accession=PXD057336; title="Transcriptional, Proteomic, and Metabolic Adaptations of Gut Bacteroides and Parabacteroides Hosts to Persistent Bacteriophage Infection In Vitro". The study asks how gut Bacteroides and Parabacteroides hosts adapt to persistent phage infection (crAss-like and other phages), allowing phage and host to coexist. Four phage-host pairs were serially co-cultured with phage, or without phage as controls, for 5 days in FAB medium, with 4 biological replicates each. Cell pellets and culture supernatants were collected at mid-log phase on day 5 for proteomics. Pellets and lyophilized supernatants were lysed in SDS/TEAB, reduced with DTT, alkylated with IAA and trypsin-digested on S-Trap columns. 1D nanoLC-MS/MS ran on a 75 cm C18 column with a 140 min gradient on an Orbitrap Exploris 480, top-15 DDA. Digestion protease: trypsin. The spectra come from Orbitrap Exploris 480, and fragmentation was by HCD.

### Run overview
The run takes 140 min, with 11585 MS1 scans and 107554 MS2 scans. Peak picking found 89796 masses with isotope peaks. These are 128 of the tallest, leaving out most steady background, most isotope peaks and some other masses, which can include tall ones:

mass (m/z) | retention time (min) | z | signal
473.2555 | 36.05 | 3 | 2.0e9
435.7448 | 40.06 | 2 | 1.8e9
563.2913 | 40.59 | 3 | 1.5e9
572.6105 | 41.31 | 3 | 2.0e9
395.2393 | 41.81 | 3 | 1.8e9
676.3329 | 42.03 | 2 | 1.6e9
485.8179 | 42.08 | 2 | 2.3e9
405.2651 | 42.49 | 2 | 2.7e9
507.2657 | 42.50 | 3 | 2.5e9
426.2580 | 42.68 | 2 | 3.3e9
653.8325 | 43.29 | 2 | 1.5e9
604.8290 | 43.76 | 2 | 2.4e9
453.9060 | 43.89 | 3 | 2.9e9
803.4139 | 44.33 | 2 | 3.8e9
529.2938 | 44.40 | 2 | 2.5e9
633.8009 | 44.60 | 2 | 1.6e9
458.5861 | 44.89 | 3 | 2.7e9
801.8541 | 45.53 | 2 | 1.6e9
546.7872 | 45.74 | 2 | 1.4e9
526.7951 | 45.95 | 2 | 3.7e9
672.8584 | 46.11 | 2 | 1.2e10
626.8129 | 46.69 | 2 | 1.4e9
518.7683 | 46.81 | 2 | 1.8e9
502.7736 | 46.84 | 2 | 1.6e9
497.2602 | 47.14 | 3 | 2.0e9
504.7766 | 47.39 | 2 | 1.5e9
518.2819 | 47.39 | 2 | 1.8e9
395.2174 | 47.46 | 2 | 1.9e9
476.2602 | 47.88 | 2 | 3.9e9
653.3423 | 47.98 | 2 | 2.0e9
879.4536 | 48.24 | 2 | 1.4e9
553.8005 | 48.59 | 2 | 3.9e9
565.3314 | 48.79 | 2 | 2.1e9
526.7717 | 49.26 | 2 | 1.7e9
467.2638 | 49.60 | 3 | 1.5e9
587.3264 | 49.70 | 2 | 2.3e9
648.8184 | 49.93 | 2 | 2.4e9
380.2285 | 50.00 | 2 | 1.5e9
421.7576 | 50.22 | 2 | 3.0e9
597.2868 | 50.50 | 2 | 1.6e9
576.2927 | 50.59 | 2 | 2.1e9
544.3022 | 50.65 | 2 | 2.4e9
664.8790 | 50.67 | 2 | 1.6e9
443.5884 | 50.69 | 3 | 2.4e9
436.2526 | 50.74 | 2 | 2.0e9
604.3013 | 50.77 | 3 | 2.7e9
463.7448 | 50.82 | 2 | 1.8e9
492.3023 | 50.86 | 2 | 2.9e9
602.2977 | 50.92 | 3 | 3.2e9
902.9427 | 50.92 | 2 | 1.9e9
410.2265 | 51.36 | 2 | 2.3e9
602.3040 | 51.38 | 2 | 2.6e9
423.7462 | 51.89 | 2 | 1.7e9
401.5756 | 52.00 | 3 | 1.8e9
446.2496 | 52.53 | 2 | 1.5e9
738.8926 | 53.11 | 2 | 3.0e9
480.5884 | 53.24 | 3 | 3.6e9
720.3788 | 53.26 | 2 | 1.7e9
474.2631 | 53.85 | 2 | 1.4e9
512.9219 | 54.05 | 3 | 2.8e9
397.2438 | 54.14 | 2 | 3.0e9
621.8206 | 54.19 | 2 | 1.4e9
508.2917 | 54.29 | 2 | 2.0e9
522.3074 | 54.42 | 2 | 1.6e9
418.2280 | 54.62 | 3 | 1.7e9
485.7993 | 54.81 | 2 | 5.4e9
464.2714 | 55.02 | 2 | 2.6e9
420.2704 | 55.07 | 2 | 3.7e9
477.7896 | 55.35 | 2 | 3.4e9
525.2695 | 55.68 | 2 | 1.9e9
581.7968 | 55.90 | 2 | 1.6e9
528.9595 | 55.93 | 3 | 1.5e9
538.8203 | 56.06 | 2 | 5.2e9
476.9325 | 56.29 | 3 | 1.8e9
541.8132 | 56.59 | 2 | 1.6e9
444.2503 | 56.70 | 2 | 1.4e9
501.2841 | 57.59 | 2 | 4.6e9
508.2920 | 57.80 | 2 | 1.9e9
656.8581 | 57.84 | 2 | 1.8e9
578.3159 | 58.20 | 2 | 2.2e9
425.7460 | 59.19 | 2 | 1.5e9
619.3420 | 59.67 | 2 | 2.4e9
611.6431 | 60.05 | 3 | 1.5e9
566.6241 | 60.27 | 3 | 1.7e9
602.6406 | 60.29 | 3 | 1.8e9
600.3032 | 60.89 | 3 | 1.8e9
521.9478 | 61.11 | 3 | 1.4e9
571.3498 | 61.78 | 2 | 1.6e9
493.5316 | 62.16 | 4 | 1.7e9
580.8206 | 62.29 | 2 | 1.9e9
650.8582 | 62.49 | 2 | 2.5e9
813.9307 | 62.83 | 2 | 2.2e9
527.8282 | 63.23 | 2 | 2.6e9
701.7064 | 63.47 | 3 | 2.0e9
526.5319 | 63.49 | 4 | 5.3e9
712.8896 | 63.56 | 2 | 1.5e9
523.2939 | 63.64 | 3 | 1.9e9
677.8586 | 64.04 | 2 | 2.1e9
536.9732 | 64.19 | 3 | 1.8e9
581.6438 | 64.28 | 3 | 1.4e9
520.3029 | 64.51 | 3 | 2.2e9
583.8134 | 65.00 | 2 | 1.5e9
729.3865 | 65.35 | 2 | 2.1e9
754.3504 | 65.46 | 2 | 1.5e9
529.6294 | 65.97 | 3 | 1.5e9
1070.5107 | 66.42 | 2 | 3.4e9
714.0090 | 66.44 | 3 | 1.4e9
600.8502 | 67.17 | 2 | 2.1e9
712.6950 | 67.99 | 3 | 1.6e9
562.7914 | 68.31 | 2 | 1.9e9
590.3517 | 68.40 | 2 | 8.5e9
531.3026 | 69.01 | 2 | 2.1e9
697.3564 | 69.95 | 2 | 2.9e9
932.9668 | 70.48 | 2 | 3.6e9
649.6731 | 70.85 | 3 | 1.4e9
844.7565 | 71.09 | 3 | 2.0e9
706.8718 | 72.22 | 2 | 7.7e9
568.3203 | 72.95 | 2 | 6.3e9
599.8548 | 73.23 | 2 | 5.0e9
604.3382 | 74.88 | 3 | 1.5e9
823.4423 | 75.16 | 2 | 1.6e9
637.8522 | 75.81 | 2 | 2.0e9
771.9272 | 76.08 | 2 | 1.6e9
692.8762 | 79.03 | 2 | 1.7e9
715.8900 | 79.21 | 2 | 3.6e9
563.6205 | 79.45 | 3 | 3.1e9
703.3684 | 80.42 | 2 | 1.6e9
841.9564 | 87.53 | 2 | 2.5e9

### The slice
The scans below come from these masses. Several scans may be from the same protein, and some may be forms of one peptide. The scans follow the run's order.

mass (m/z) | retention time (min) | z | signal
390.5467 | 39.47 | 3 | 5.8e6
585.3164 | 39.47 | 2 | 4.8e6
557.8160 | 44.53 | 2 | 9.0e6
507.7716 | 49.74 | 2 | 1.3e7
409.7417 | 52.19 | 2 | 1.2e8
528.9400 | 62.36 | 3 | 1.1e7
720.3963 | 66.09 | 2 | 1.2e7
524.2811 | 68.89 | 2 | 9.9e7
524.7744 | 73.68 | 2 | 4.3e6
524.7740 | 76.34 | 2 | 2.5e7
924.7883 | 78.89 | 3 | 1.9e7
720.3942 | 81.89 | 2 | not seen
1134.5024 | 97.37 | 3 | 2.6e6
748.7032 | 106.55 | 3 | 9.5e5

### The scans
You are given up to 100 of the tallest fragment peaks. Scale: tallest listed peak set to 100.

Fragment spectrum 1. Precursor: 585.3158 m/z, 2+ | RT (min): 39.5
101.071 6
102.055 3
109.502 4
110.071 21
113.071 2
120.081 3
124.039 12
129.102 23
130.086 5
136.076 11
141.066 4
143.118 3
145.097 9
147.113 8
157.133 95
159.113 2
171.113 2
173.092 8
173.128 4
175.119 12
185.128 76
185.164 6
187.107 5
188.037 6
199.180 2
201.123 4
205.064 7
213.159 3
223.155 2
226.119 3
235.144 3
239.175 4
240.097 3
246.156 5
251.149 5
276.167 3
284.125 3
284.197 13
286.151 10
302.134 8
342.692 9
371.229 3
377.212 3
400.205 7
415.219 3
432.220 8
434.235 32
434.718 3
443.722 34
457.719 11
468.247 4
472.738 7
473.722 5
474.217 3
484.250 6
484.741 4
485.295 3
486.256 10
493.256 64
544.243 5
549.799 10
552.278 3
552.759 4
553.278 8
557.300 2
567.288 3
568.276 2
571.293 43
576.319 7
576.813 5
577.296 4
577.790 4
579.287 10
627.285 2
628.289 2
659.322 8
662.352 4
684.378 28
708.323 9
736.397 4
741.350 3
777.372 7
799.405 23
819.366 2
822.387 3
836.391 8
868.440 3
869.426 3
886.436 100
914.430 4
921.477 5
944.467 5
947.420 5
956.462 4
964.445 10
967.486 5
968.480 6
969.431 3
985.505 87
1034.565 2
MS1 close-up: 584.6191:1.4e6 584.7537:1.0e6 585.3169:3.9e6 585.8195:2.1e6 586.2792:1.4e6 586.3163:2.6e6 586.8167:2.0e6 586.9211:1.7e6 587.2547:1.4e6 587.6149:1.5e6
Assignments: H immonium at 110.07 | a2 at 157.13 | int(VS-CO) at 159.11 | y1 at 175.12 | b2 at 185.13 | int(IV-CO) at 185.16 | int(VS) at 187.11 | int(IV) at 213.16 | int(IH-CO) at 223.16 | int(IH) at 251.15 | y2 at 276.17 | int(VSD-H2O) at 284.13 | b3 at 284.20 | y5++ at 286.15 | int(VSD) at 302.13 | y6++ at 342.69 | b4 at 371.23 | y3 at 377.21 | y7++ at 400.21 | int(IVSD) at 415.22 | y4 at 434.24 | y8-H2O++ at 434.72 | y8++ at 443.72 | b5-H2O at 468.25 | y9-H2O++ at 484.25 | y9-NH3++ at 484.74 | b5 at 486.26 | y9++ at 493.26 | y10++ at 549.80 | y5-H2O at 553.28 | y5 at 571.29 | y6 at 684.38 | b7 at 736.40 | y7 at 799.41 | y8 at 886.44 | y9-H2O at 967.49 | y9-NH3 at 968.48 | y9 at 985.51
Assignment: AIVSDIHGTTR (99%)
Source protein: tRNA modification GTPase MnmE (mnmE_2, A0A6N2XE10, Bacteroides intestinalis)

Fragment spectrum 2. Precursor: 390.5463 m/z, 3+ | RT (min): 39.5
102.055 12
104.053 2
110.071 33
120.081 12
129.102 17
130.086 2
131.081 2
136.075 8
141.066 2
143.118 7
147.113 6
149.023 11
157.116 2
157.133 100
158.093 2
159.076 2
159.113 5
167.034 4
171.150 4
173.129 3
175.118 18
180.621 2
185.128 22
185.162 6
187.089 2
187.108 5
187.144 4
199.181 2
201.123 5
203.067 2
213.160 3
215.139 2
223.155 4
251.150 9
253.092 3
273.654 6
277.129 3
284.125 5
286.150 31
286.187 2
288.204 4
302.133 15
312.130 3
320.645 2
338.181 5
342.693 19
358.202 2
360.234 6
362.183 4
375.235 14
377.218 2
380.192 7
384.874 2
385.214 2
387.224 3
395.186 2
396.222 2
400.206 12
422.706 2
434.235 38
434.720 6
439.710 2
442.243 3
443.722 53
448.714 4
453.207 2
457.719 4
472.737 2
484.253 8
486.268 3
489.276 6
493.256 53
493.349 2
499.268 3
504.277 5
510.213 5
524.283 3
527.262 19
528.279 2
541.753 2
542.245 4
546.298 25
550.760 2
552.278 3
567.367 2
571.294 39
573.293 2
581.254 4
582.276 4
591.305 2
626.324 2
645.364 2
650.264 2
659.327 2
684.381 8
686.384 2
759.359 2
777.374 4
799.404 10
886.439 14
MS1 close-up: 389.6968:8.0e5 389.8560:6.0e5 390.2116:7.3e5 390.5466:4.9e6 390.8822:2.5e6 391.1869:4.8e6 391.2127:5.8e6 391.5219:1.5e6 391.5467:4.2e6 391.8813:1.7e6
Same neutral mass as scan 1, in a different charge state and at about the same time. Recurring here: scan 1's y5++, y6, y6++, y7, y7++, y8, y8++ and y9++.
Assignments: H immonium at 110.07 | int(GT-CO) at 131.08 | int(GT-H2O) at 141.07 | a2 at 157.13 | y1-NH3 at 158.09 | int(GT) at 159.08 | int(VS-CO) at 159.11 | y1 at 175.12 | b2 at 185.13 | int(VS) at 187.11 | int(SD) at 203.07 | int(IV) at 213.16 | int(VSD-H2O) at 284.13 | y5++ at 286.15 | int(VSD) at 302.13 | y6++ at 342.69 | y3 at 377.22 | parent-NH3+++ at 384.87 | y7++ at 400.21 | y4 at 434.24 | y8-H2O++ at 434.72 | y8++ at 443.72 | int(SDIH) at 453.21 | y9-H2O++ at 484.25 | y9++ at 493.26 | y5 at 571.29 | y6 at 684.38 | y7 at 799.40 | y8 at 886.44
Assignment: AIVSDIHGTTR (99%)
Source protein: tRNA modification GTPase MnmE (mnmE_2, A0A6N2XE10, Bacteroides intestinalis)
Probable co-eluting peptide: HLEFVGEGKR [z=3] - b2 at 251.15 | y3 at 360.23 | b3 at 380.19 | y4 at 489.28 | b4 at 527.26 | y5 at 546.30 | b5 at 626.32 | y6 at 645.36

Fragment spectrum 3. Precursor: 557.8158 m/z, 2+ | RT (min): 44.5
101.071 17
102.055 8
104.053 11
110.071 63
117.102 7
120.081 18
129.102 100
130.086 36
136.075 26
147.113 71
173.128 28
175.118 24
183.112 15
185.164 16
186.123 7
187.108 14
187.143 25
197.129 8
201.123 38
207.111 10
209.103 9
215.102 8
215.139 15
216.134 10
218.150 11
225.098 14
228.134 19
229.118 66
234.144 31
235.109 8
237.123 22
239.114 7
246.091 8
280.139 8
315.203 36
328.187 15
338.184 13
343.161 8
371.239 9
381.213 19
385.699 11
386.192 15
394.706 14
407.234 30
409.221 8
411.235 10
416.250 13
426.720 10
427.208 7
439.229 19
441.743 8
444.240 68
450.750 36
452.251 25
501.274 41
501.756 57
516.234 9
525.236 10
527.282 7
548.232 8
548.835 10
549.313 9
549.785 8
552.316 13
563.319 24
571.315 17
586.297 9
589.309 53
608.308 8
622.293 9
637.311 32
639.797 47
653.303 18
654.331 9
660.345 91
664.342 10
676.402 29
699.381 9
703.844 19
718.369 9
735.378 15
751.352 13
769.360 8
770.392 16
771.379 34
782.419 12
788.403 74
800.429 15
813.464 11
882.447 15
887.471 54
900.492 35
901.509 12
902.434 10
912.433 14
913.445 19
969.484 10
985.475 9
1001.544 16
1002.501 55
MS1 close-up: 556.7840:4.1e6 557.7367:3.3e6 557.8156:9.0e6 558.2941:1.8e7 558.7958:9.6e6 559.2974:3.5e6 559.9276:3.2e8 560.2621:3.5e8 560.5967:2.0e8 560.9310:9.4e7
Assignments: H immonium at 110.07 | F immonium at 120.08 | y1-H2O at 129.10 | y1-NH3 at 130.09 | y1 at 147.11 | a2 at 187.14 | b2-H2O at 197.13 | y2-NH3 at 201.12 | b2 at 215.14 | y2 at 218.15 | y3 at 315.20 | int(SHI) at 338.18 | y7++ at 407.23 | a4 at 411.24 | y4 at 416.25 | b4 at 439.23 | y8-H2O++ at 441.74 | y8++ at 450.75 | y9++ at 501.27 | b5 at 552.32 | y5 at 563.32 | y6 at 676.40 | b6 at 699.38 | b7-H2O at 782.42 | b7 at 800.43 | y7 at 813.46 | y8 at 900.49 | y9 at 1001.54
Assignment: ITSHIFTPAK (99%)
Source protein: tRNA modification GTPase MnmE (mnmE_2, A0A6N2XE10, Bacteroides intestinalis)
Probable co-eluting peptide: LDVQAHAFSK [z=2] - b2 at 229.12 | y2 at 234.14 | b3 at 328.19 | y3 at 381.21 | y4 at 452.25 | b5 at 527.28 | y5 at 589.31 | y6 at 660.35 | b6 at 664.34 | b7 at 735.38 | y7 at 788.40 | b8 at 882.45 | y8 at 887.47 | b9 at 969.48 | y9 at 1002.50

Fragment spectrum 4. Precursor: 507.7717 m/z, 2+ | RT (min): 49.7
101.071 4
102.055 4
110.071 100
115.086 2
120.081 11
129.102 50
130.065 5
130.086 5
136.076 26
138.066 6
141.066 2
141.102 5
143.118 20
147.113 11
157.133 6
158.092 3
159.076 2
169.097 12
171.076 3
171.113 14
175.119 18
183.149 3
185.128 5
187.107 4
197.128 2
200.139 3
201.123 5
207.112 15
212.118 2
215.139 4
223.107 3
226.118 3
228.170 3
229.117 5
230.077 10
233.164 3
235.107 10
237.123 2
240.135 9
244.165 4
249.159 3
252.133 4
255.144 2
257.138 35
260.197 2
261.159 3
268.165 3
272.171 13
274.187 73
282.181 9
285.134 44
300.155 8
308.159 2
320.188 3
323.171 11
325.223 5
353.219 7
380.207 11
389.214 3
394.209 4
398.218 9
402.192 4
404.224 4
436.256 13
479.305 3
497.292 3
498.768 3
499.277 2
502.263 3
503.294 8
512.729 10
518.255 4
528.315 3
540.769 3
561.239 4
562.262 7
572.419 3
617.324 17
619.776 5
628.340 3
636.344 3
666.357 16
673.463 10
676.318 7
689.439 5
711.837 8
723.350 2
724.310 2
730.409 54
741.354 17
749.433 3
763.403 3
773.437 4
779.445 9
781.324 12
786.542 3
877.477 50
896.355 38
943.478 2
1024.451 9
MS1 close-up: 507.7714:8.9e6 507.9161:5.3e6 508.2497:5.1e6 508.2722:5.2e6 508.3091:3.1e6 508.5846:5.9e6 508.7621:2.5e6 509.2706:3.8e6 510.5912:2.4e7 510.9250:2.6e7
Assignments: E immonium at 102.06 | H immonium at 110.07 | F immonium at 120.08 | y1-NH3 at 158.09 | y1 at 175.12 | int(VE-CO) at 201.12 | int(VE) at 229.12 | int(FI-CO) at 233.16 | a2 at 257.14 | int(FI) at 261.16 | y2 at 274.19 | b2 at 285.13 | b3-H2O at 380.21 | y3 at 389.21 | b3 at 398.22 | b4 at 497.29 | parent-H2O++ at 498.77 | y4 at 518.26 | y5 at 617.32 | b6-H2O at 723.35 | y6 at 730.41 | b6 at 741.35 | y7 at 877.48
Assignment: HFIVEDVR (99%)
Source protein: Ribosomal RNA small subunit methyltransferase I (rsmI_2, A0A6N2WB67, Bacteroides intestinalis)
Probable co-eluting peptide: VALDVKDGYC[Carbamidomethyl]EPR [z=3] - b2 at 171.11 | y2 at 272.17 | y5 at 724.31 | y6 at 781.32 | y7 at 896.36 | y8 at 1024.45

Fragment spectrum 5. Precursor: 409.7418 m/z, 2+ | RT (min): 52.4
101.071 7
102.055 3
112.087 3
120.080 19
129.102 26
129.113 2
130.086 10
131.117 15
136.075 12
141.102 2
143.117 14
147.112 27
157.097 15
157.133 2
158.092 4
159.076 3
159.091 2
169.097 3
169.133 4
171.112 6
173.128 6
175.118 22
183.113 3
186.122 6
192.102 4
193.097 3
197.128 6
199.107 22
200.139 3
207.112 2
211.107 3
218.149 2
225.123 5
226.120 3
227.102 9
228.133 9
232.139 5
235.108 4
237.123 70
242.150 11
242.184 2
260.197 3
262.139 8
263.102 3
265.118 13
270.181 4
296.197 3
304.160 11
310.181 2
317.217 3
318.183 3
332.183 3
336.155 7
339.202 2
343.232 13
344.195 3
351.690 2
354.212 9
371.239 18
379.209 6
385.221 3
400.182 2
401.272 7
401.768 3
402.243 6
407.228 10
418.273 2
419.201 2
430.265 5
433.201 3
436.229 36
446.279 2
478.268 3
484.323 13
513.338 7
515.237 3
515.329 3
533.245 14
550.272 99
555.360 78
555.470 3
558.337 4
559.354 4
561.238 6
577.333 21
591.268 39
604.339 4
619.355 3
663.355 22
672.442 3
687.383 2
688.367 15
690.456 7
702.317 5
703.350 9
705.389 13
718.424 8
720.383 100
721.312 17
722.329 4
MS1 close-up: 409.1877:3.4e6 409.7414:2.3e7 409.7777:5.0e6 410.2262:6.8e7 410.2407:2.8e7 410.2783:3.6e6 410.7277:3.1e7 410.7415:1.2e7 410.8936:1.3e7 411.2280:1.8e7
Assignments: Q immonium at 101.07 | F immonium at 120.08 | y1-H2O at 129.10 | y1-NH3 at 130.09 | y1 at 147.11 | b2-NH3 at 225.12 | b2 at 242.15 | y3 at 343.23 | y6-H2O++ at 344.20 | y4 at 430.27 | y5 at 577.33 | y6-H2O at 687.38 | y6-NH3 at 688.37 | y6 at 705.39
Assignment: LQFSPVK (80%)
Probable co-eluting peptide: VGINGFGR [z=2] - b2 at 157.10 | y1 at 175.12 | y2 at 232.14 | b3 at 270.18 | y3 at 379.21 | y4 at 436.23 | y5 at 550.27 | y6 at 663.36

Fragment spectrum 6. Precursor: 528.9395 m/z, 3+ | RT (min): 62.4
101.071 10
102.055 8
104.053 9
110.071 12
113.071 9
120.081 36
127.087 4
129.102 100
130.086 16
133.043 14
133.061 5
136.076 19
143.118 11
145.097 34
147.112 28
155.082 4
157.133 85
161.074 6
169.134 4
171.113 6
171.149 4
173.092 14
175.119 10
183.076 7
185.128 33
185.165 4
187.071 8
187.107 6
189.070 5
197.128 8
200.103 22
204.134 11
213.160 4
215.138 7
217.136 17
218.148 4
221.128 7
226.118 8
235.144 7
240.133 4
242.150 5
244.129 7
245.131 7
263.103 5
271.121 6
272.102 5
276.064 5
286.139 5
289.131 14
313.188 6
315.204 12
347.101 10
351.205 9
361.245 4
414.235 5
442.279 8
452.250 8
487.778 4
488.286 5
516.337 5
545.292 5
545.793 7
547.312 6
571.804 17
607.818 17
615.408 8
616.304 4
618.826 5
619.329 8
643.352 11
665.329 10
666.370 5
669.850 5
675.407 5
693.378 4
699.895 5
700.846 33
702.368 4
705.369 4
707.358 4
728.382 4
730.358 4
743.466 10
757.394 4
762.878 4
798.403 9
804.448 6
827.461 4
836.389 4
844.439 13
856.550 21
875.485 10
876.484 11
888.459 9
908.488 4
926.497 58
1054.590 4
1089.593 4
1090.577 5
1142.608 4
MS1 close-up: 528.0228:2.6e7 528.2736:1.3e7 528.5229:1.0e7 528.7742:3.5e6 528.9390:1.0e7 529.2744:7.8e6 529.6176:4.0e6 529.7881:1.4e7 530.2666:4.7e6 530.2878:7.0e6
Assignments: F immonium at 120.08 | y1-H2O at 129.10 | y1-NH3 at 130.09 | C(cam) immonium at 133.04 | Y immonium at 136.08 | y1 at 147.11 | a2 at 157.13 | b2 at 185.13 | y2-NH3 at 187.11 | y2 at 204.13 | int(ADC[Carbamidomethyl]) at 347.10 | y3 at 351.21 | y4 at 452.25 | y10++ at 607.82 | y11++ at 665.33 | y12++ at 700.85 | y13++ at 757.39 | y8-H2O at 908.49 | y8 at 926.50 | y9 at 1054.59
Assignment: ALADC[Carbamidomethyl]KPYTLTFGK (99%)
Source protein: tRNA modification GTPase MnmE (mnmE_2, A0A6N2XE10, Bacteroides intestinalis)
Probable co-eluting peptide: TADKVADATFDVAEKADTLK [z=4] - b2 at 173.09 | y3 at 361.25 | y5 at 547.31 | y6 at 675.41 | y7 at 804.45 | y8 at 875.49

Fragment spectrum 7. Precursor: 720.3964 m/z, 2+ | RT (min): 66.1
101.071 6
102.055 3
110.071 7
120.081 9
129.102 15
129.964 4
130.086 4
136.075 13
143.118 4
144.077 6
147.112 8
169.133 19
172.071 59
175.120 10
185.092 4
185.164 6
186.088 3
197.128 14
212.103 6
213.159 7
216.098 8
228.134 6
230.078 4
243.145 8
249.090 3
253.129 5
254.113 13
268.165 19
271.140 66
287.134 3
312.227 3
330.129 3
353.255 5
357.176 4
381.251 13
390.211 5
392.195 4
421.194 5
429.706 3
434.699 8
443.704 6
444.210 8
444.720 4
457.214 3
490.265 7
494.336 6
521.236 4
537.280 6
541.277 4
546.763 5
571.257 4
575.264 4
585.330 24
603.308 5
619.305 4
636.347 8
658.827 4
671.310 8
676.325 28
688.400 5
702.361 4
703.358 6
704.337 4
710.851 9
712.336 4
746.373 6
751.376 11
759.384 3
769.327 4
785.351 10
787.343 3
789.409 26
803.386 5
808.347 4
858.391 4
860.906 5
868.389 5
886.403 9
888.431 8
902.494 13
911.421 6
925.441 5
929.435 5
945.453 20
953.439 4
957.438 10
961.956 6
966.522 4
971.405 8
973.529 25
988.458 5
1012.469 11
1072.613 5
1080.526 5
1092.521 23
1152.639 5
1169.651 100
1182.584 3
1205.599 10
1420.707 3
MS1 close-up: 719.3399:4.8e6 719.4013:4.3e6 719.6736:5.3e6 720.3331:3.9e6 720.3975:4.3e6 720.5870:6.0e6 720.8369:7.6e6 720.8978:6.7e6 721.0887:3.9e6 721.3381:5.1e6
Assignments: E immonium at 102.06 | y1-H2O at 129.10 | y1-NH3 at 130.09 | a2 at 144.08 | y1 at 147.11 | int(VP-CO) at 169.13 | b2 at 172.07 | int(NA) at 186.09 | int(VP) at 197.13 | int(TN) at 216.10 | a3 at 243.15 | b3-H2O at 253.13 | b3-NH3 at 254.11 | int(PVA) at 268.17 | b3 at 271.14 | int(TNA) at 287.13 | int(PVAI) at 381.25 | y5 at 490.27 | int(PVAII) at 494.34 | y12++ at 585.33 | y6 at 619.31 | y7 at 676.33 | y8 at 789.41 | y9 at 902.49 | y10 at 973.53 | y12 at 1169.65
Assignment: NGVPVAIIGETNAGK (99%)
Source protein: tRNA modification GTPase MnmE (mnmE_2, A0A6N2XE10, Bacteroides intestinalis)
Probable co-eluting peptide: VDNRADNTATTDNASQIFGHDVFTNR [z=4] - y1 at 175.12 | y3 at 390.21 | y4 at 537.28 | y5 at 636.35 | b6 at 671.31 | y6 at 751.38 | b7 at 785.35 | b8 at 886.40 | y7 at 888.43 | y8 at 945.45 | b9 at 957.44 | y9 at 1092.52 | y10 at 1205.60

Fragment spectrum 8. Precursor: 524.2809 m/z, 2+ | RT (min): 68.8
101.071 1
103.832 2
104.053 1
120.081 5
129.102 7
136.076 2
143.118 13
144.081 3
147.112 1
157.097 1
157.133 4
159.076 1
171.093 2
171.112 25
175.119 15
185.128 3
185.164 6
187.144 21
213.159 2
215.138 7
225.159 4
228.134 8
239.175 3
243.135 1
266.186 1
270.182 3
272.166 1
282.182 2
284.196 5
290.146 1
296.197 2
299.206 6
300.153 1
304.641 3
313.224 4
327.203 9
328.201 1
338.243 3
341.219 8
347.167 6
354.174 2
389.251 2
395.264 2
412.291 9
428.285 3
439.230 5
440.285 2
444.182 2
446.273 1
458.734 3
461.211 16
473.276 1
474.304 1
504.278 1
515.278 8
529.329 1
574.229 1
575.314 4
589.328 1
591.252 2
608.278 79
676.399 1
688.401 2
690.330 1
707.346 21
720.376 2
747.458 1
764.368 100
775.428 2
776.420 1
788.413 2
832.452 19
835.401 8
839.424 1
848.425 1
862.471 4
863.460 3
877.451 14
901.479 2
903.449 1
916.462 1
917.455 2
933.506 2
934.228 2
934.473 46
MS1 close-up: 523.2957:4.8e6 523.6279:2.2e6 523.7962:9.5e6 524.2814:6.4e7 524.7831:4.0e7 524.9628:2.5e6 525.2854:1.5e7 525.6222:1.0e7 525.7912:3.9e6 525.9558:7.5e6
Assignments: F immonium at 120.08 | int(GV-CO) at 129.10 | a2 at 143.12 | int(GV) at 157.10 | b2 at 171.11 | y1 at 175.12 | int(GLG) at 228.13 | b3-H2O at 266.19 | int(LGV) at 270.18 | b3 at 284.20 | y2 at 290.15 | y5++ at 304.64 | a4 at 313.22 | int(GLGV) at 327.20 | b4 at 341.22 | y3 at 347.17 | y6++ at 354.17 | a5 at 412.29 | y8++ at 439.23 | b5 at 440.29 | y4-NH3 at 444.18 | y9-H2O++ at 458.73 | y4 at 461.21 | parent-H2O++ at 515.28 | y5-NH3 at 591.25 | y5 at 608.28 | y6 at 707.35 | y7 at 764.37 | y8 at 877.45 | y9-H2O at 916.46 | y9 at 934.47
Assignment: LGLGVFNGDR (99%)
Source protein: Glutaminase (glsA, A0A412XUB3, Bacteroides intestinalis)

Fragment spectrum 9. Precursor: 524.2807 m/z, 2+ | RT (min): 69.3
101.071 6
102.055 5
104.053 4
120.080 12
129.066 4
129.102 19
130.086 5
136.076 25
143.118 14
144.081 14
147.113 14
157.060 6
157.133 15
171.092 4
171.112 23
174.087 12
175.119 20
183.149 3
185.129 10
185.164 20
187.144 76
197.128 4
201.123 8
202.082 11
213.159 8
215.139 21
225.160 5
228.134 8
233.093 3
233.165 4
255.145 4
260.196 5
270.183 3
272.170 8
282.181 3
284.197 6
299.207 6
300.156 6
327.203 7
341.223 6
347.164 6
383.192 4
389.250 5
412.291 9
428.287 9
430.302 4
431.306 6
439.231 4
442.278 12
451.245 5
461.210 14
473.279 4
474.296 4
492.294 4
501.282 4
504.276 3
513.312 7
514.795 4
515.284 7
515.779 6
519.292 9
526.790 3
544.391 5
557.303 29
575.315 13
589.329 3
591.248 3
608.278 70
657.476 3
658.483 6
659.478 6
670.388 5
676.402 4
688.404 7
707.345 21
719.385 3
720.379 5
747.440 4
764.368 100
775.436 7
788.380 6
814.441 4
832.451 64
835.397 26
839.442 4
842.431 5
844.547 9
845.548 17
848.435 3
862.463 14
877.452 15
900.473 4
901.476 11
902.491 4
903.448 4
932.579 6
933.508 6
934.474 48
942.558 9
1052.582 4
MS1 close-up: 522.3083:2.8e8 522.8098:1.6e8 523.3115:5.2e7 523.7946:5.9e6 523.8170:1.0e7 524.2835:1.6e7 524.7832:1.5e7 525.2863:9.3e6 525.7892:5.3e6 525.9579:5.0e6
The same precursor as scan 8 and at about the same time. The peaks in common include scan 8's y3, y4, y5, y6, y7, y8, y8++ and y9.
Assignments: F immonium at 120.08 | a2 at 143.12 | b2 at 171.11 | y1 at 175.12 | int(GLG) at 228.13 | int(LGV) at 270.18 | b3 at 284.20 | int(GLGV) at 327.20 | y3 at 347.16 | y8++ at 439.23 | y4 at 461.21 | y5-NH3 at 591.25 | y5 at 608.28 | y6 at 707.35 | y7 at 764.37 | y8 at 877.45 | y9 at 934.47
Assignment: LGLGVFNGDR (99%)
Source protein: Glutaminase (glsA, A0A412XUB3, Bacteroides intestinalis)

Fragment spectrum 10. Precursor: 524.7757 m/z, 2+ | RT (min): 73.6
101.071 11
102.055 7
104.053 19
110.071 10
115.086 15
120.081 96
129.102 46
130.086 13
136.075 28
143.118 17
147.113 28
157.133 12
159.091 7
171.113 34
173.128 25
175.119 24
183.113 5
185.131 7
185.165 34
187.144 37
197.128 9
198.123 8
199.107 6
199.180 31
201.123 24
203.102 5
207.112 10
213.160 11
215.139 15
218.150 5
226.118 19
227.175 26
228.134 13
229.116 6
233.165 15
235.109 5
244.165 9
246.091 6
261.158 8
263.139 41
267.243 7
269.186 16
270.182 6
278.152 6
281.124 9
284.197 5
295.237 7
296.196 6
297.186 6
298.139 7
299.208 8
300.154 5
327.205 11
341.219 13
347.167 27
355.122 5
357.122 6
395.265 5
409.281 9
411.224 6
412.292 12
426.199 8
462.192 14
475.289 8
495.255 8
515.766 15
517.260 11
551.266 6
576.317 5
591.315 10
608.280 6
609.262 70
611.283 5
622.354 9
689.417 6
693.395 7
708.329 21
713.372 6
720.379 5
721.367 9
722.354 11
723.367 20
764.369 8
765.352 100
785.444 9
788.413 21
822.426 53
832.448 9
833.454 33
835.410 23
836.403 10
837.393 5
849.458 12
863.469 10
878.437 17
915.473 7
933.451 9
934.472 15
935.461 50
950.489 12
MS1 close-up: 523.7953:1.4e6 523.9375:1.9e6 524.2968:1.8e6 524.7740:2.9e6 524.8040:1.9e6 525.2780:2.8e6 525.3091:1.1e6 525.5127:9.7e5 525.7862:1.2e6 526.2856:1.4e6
Compared with scan 8, the neutral mass is about 0.99 Da heavier. Recurring here: that scan's b2, b3, b4, y1 and y3. Moved by the same mass: scan 8's y4 to 462.19, y5 to 609.26, y6 to 708.33, y7 to 765.35, y8 to 878.44.
Assignments: F immonium at 120.08 | a2 at 143.12 | b2 at 171.11 | y1 at 175.12 | int(GLG) at 228.13 | int(LGV) at 270.18 | b3 at 284.20 | int(GLGV) at 327.21 | b4 at 341.22 | y3 at 347.17 | y4 at 462.19 | parent-H2O++ at 515.77 | y5 at 609.26 | y6 at 708.33 | y7 at 765.35 | y8 at 878.44 | y9 at 935.46
Assignment: LGLGVFN[Deamidated]GDR (99%)
Source protein: Glutaminase (glsA, A0A412XUB3, Bacteroides intestinalis)

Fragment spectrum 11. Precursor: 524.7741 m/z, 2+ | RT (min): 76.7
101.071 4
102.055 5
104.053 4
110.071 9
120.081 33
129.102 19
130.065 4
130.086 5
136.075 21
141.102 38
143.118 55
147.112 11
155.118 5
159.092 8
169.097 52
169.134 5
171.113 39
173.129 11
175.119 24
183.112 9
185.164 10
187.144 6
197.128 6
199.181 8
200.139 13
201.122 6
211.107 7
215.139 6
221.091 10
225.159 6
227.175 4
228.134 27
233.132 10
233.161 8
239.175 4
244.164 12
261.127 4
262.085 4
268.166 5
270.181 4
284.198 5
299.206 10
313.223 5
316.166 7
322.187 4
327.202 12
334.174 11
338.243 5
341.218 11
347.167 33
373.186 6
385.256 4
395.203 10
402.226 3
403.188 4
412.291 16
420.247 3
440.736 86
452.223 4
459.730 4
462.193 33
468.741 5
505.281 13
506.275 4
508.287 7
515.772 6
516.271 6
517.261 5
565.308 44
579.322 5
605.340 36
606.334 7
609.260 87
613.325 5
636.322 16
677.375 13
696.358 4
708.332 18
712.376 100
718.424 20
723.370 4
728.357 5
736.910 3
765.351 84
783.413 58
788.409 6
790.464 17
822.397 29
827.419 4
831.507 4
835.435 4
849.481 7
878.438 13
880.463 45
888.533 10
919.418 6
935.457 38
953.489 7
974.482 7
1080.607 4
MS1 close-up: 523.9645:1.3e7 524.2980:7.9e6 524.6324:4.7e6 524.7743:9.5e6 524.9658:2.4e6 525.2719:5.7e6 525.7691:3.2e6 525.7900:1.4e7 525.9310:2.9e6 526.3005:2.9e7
Same precursor as scan 10, but 3 min later. Recurring here: scan 10's y1, y3, y4, y5, y6, y7, y8 and y9.
Assignments: F immonium at 120.08 | a2 at 143.12 | b2 at 171.11 | y1 at 175.12 | int(GLG) at 228.13 | int(LGV) at 270.18 | b3 at 284.20 | a4 at 313.22 | int(GLGV) at 327.20 | b4 at 341.22 | y3 at 347.17 | y4 at 462.19 | parent-H2O++ at 515.77 | parent-H2O++ isotope at 516.27 | y5 at 609.26 | y6 at 708.33 | y7 at 765.35 | y8 at 878.44 | y9 at 935.46
Assignment: LGLGVFN[Deamidated]GDR (99%)
Source protein: Glutaminase (glsA, A0A412XUB3, Bacteroides intestinalis)

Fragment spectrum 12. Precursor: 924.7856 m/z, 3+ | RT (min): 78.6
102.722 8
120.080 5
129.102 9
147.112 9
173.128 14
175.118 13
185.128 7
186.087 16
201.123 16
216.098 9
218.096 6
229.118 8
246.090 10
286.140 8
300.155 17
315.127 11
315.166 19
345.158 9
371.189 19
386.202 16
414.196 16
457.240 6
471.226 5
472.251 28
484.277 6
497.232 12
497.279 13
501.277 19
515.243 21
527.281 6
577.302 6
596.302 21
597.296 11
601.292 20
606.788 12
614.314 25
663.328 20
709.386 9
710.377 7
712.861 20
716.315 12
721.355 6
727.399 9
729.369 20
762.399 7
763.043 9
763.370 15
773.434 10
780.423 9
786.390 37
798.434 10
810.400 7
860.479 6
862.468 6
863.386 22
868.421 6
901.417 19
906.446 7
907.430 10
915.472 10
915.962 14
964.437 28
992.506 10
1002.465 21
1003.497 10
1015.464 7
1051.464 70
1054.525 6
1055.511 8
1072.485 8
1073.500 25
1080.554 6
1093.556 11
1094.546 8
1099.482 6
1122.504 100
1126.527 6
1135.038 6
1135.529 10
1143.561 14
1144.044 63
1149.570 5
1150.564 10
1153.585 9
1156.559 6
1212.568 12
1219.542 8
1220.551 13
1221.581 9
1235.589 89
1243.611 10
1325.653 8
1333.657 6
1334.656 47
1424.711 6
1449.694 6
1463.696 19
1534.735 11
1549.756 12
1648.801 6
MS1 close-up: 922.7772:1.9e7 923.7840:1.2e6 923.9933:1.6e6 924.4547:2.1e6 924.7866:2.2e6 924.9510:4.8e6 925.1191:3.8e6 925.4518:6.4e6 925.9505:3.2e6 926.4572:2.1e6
Assignments: none
Assignment: no reliable match
Some peaks fit a peptide that may have been co-isolated: TVNAEVIASTFDEPAER [z=2] - y1 at 175.12 | b2 at 201.12 | b3 at 315.17 | b4 at 386.20 | y4 at 472.25 | b5 at 515.24 | y5 at 601.29 | b6 at 614.31 | b7 at 727.40 | b8 at 798.43 | y7 at 863.39 | y8 at 964.44 | y9 at 1051.46 | y10 at 1122.50 | y11 at 1235.59 | y12 at 1334.66 | y13 at 1463.70 | y14 at 1534.74

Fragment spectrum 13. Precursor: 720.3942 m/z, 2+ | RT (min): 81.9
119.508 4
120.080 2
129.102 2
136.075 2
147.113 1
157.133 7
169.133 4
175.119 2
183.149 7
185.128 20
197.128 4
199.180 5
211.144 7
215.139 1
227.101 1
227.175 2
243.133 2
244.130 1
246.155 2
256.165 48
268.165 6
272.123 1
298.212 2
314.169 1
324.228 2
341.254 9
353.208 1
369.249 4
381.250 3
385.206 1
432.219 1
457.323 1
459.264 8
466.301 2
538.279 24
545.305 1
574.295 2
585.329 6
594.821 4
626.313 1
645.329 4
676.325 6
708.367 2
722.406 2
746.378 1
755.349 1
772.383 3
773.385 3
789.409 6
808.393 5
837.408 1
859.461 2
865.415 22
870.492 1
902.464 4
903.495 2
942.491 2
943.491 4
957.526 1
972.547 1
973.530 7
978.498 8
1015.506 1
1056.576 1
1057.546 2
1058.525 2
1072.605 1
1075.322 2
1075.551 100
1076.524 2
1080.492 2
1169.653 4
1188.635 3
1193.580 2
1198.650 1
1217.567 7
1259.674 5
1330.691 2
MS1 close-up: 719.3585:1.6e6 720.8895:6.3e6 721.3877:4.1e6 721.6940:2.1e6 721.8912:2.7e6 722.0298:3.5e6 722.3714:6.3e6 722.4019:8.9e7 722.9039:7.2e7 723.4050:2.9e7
Same precursor as scan 7, but 16 min later. The peaks in common include scan 7's y1, y7, y8, y10, y12 and y12++.
Assignments: y1-H2O at 129.10 | y1 at 147.11 | y12++ at 585.33 | y7 at 676.33 | y8-NH3 at 772.38 | y8 at 789.41 | y10 at 973.53 | y11 at 1072.61 | y12 at 1169.65
Assignment: NGVPVAIIGETNAGK (90%)
Source protein: tRNA modification GTPase MnmE (mnmE_2, A0A6N2XE10, Bacteroides intestinalis)

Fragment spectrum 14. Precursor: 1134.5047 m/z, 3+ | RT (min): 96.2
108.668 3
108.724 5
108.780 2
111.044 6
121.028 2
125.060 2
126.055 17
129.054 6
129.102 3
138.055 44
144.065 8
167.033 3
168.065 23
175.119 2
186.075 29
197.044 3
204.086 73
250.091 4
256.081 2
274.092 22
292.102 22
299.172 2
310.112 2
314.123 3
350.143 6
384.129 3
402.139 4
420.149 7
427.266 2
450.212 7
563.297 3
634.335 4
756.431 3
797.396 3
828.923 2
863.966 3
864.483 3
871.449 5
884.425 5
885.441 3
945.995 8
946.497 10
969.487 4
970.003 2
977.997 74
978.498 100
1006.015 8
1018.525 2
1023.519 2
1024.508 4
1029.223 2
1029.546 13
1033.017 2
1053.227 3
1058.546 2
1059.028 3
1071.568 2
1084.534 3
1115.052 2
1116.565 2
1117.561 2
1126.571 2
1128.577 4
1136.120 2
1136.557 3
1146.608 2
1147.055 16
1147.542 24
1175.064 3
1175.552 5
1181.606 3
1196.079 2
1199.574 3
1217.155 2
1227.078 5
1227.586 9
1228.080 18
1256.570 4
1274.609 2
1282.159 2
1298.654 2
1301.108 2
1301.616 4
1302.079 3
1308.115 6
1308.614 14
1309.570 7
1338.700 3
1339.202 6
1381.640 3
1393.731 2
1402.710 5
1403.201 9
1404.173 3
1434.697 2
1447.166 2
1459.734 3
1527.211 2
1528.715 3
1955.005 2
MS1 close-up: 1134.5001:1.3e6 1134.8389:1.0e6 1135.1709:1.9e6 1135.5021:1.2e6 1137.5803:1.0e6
Assignments: none
Assignment: not identified

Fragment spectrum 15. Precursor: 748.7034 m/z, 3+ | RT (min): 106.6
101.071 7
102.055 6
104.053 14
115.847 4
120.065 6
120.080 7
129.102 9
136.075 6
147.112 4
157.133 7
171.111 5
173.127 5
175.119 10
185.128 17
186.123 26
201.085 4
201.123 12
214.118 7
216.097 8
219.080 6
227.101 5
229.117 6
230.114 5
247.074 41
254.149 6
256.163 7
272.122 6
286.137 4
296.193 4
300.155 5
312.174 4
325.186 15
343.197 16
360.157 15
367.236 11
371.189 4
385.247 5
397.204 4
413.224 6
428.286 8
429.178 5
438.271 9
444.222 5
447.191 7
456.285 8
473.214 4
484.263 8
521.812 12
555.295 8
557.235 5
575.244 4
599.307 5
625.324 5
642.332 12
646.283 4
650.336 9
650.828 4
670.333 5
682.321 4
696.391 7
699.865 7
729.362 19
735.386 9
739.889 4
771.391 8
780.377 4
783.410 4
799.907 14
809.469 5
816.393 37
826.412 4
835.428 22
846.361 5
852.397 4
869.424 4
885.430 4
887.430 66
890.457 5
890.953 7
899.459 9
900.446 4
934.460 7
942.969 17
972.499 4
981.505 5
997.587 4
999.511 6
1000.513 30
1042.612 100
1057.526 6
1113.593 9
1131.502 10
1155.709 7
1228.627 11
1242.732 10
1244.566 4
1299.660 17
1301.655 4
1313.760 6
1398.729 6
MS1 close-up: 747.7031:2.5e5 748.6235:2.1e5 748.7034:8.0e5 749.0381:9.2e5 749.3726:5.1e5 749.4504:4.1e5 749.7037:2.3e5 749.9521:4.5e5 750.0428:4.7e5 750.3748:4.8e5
Assignments: Q immonium at 101.07 | E immonium at 102.06 | M immonium at 104.05 | int(AV) at 171.11 | int(LS-CO) at 173.13 | y1 at 175.12 | int(AE) at 201.09 | int(LS) at 201.12 | int(SQ) at 216.10 | a2 at 219.08 | int(DL) at 229.12 | int(SAA) at 230.11 | b2 at 247.07 | int(AEA) at 272.12 | int(VAD) at 286.14 | int(EAV) at 300.16 | y2 at 312.17 | b3 at 360.16 | int(AEAV) at 371.19 | y3 at 413.22 | b4-H2O at 429.18 | y9++ at 444.22 | b4 at 447.19 | y4 at 484.26 | y5 at 555.30 | b5-H2O at 557.24 | b5 at 575.24 | y6 at 642.33 | b6 at 646.28 | y13++ at 650.34 | y14++ at 699.87 | y7 at 729.36 | y15++ at 735.39 | y16++ at 799.91 | y8 at 816.39 | y17-H2O++ at 826.41 | y17++ at 835.43 | b8 at 846.36 | y9-H2O at 869.42 | y9 at 887.43 | y18-H2O++ at 890.46 | y18-NH3++ at 890.95 | y18++ at 899.46 | y19-NH3++ at 934.46 | y19++ at 942.97 | y20++ at 999.51 | y10 at 1000.51 | y11 at 1113.59 | b11 at 1131.50 | y12 at 1228.63 | b12 at 1244.57 | y13 at 1299.66 | y14 at 1398.73
Assignment: MDLSQAEAVADLIASSSAATHR (99%)
Source protein: tRNA modification GTPase MnmE (mnmE_2, A0A6N2XE10, Bacteroides intestinalis)
Probable co-eluting peptide: LAASLPDTVVLAISK [z=2] - y1 at 147.11 | b2 at 185.13 | b3 at 256.16 | b4 at 343.20 | y10 at 1042.61 | y12 at 1242.73 | y13 at 1313.76

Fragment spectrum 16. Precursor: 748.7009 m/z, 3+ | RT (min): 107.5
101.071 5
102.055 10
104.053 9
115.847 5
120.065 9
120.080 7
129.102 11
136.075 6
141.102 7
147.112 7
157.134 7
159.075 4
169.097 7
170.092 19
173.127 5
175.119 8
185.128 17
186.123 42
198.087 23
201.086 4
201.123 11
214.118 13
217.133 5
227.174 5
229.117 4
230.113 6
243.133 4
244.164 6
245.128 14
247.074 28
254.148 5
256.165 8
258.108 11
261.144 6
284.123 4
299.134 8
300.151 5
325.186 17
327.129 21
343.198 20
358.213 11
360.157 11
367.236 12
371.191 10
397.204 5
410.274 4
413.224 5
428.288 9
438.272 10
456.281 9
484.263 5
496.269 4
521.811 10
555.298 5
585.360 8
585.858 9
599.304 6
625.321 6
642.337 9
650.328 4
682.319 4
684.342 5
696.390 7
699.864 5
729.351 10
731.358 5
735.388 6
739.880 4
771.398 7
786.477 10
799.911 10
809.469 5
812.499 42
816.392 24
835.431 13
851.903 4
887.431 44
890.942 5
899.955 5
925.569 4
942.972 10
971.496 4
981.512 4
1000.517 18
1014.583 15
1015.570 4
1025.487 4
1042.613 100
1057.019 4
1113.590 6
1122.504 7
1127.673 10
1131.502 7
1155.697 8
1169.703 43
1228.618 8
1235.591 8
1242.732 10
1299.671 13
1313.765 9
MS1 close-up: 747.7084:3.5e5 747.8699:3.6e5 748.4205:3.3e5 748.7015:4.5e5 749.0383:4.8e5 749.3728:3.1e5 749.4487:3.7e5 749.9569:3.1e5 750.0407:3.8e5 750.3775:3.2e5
The same precursor as scan 15. The peaks in common include scan 15's y12, y13, y13++, y14++, y15++, y16++, y17++ and y19++.
Assignments: Q immonium at 101.07 | E immonium at 102.06 | M immonium at 104.05 | y1 at 175.12 | int(SAA) at 230.11 | b2 at 247.07 | b3 at 360.16 | int(AEAV) at 371.19 | y3 at 413.22 | y4 at 484.26 | y5 at 555.30 | y6 at 642.34 | y13++ at 650.33 | y14++ at 699.86 | y7 at 729.35 | y15++ at 735.39 | y16++ at 799.91 | y8 at 816.39 | y17++ at 835.43 | y9 at 887.43 | y18-NH3++ at 890.94 | y19++ at 942.97 | y10 at 1000.52 | y21++ at 1057.02 | y11 at 1113.59 | b11 at 1131.50 | y12 at 1228.62 | y13 at 1299.67
Assignment: MDLSQAEAVADLIASSSAATHR (99%)
Source protein: tRNA modification GTPase MnmE (mnmE_2, A0A6N2XE10, Bacteroides intestinalis)
Probable co-eluting peptide: LAASLPDTVVLAISK [z=2] - y1 at 147.11 | b2 at 185.13 | b3 at 256.17 | b4 at 343.20 | b5 at 456.28 | y10 at 1042.61 | y11 at 1155.70 | y12 at 1242.73 | y13 at 1313.77

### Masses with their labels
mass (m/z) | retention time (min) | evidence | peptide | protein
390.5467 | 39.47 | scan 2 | AIVSDIHGTTR | tRNA modification GTPase MnmE (A0A6N2XE10)
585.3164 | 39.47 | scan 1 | AIVSDIHGTTR | tRNA modification GTPase MnmE (A0A6N2XE10)
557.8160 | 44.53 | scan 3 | ITSHIFTPAK | tRNA modification GTPase MnmE (A0A6N2XE10)
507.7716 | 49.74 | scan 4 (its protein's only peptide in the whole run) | HFIVEDVR | Ribosomal RNA small subunit methyltransferase I (A0A6N2WB67) (rests on one peptide)
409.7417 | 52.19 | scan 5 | LQFSPVK (uncertain) | -
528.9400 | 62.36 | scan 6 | ALADC[Carbamidomethyl]KPYTLTFGK | tRNA modification GTPase MnmE (A0A6N2XE10)
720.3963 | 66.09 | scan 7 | NGVPVAIIGETNAGK | tRNA modification GTPase MnmE (A0A6N2XE10)
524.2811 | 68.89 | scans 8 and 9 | LGLGVFNGDR | glsA
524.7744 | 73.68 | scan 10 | LGLGVFN[Deamidated]GDR | glsA
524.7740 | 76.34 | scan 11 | LGLGVFN[Deamidated]GDR | glsA
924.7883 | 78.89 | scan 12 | unknown | -
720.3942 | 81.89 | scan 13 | NGVPVAIIGETNAGK | tRNA modification GTPase MnmE (A0A6N2XE10)
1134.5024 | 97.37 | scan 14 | unknown | -
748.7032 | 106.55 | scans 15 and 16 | MDLSQAEAVADLIASSSAATHR | tRNA modification GTPase MnmE (A0A6N2XE10)

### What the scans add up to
- Scans 1, 2, 3, 6, 7, 13, 15 and 16: 5 peptides of tRNA modification GTPase MnmE (mnmE_2, A0A6N2XE10, Bacteroides intestinalis). These scans cover residues 45-54, 58-71, 140-161, 235-249 and 262-272 of its 480 residues.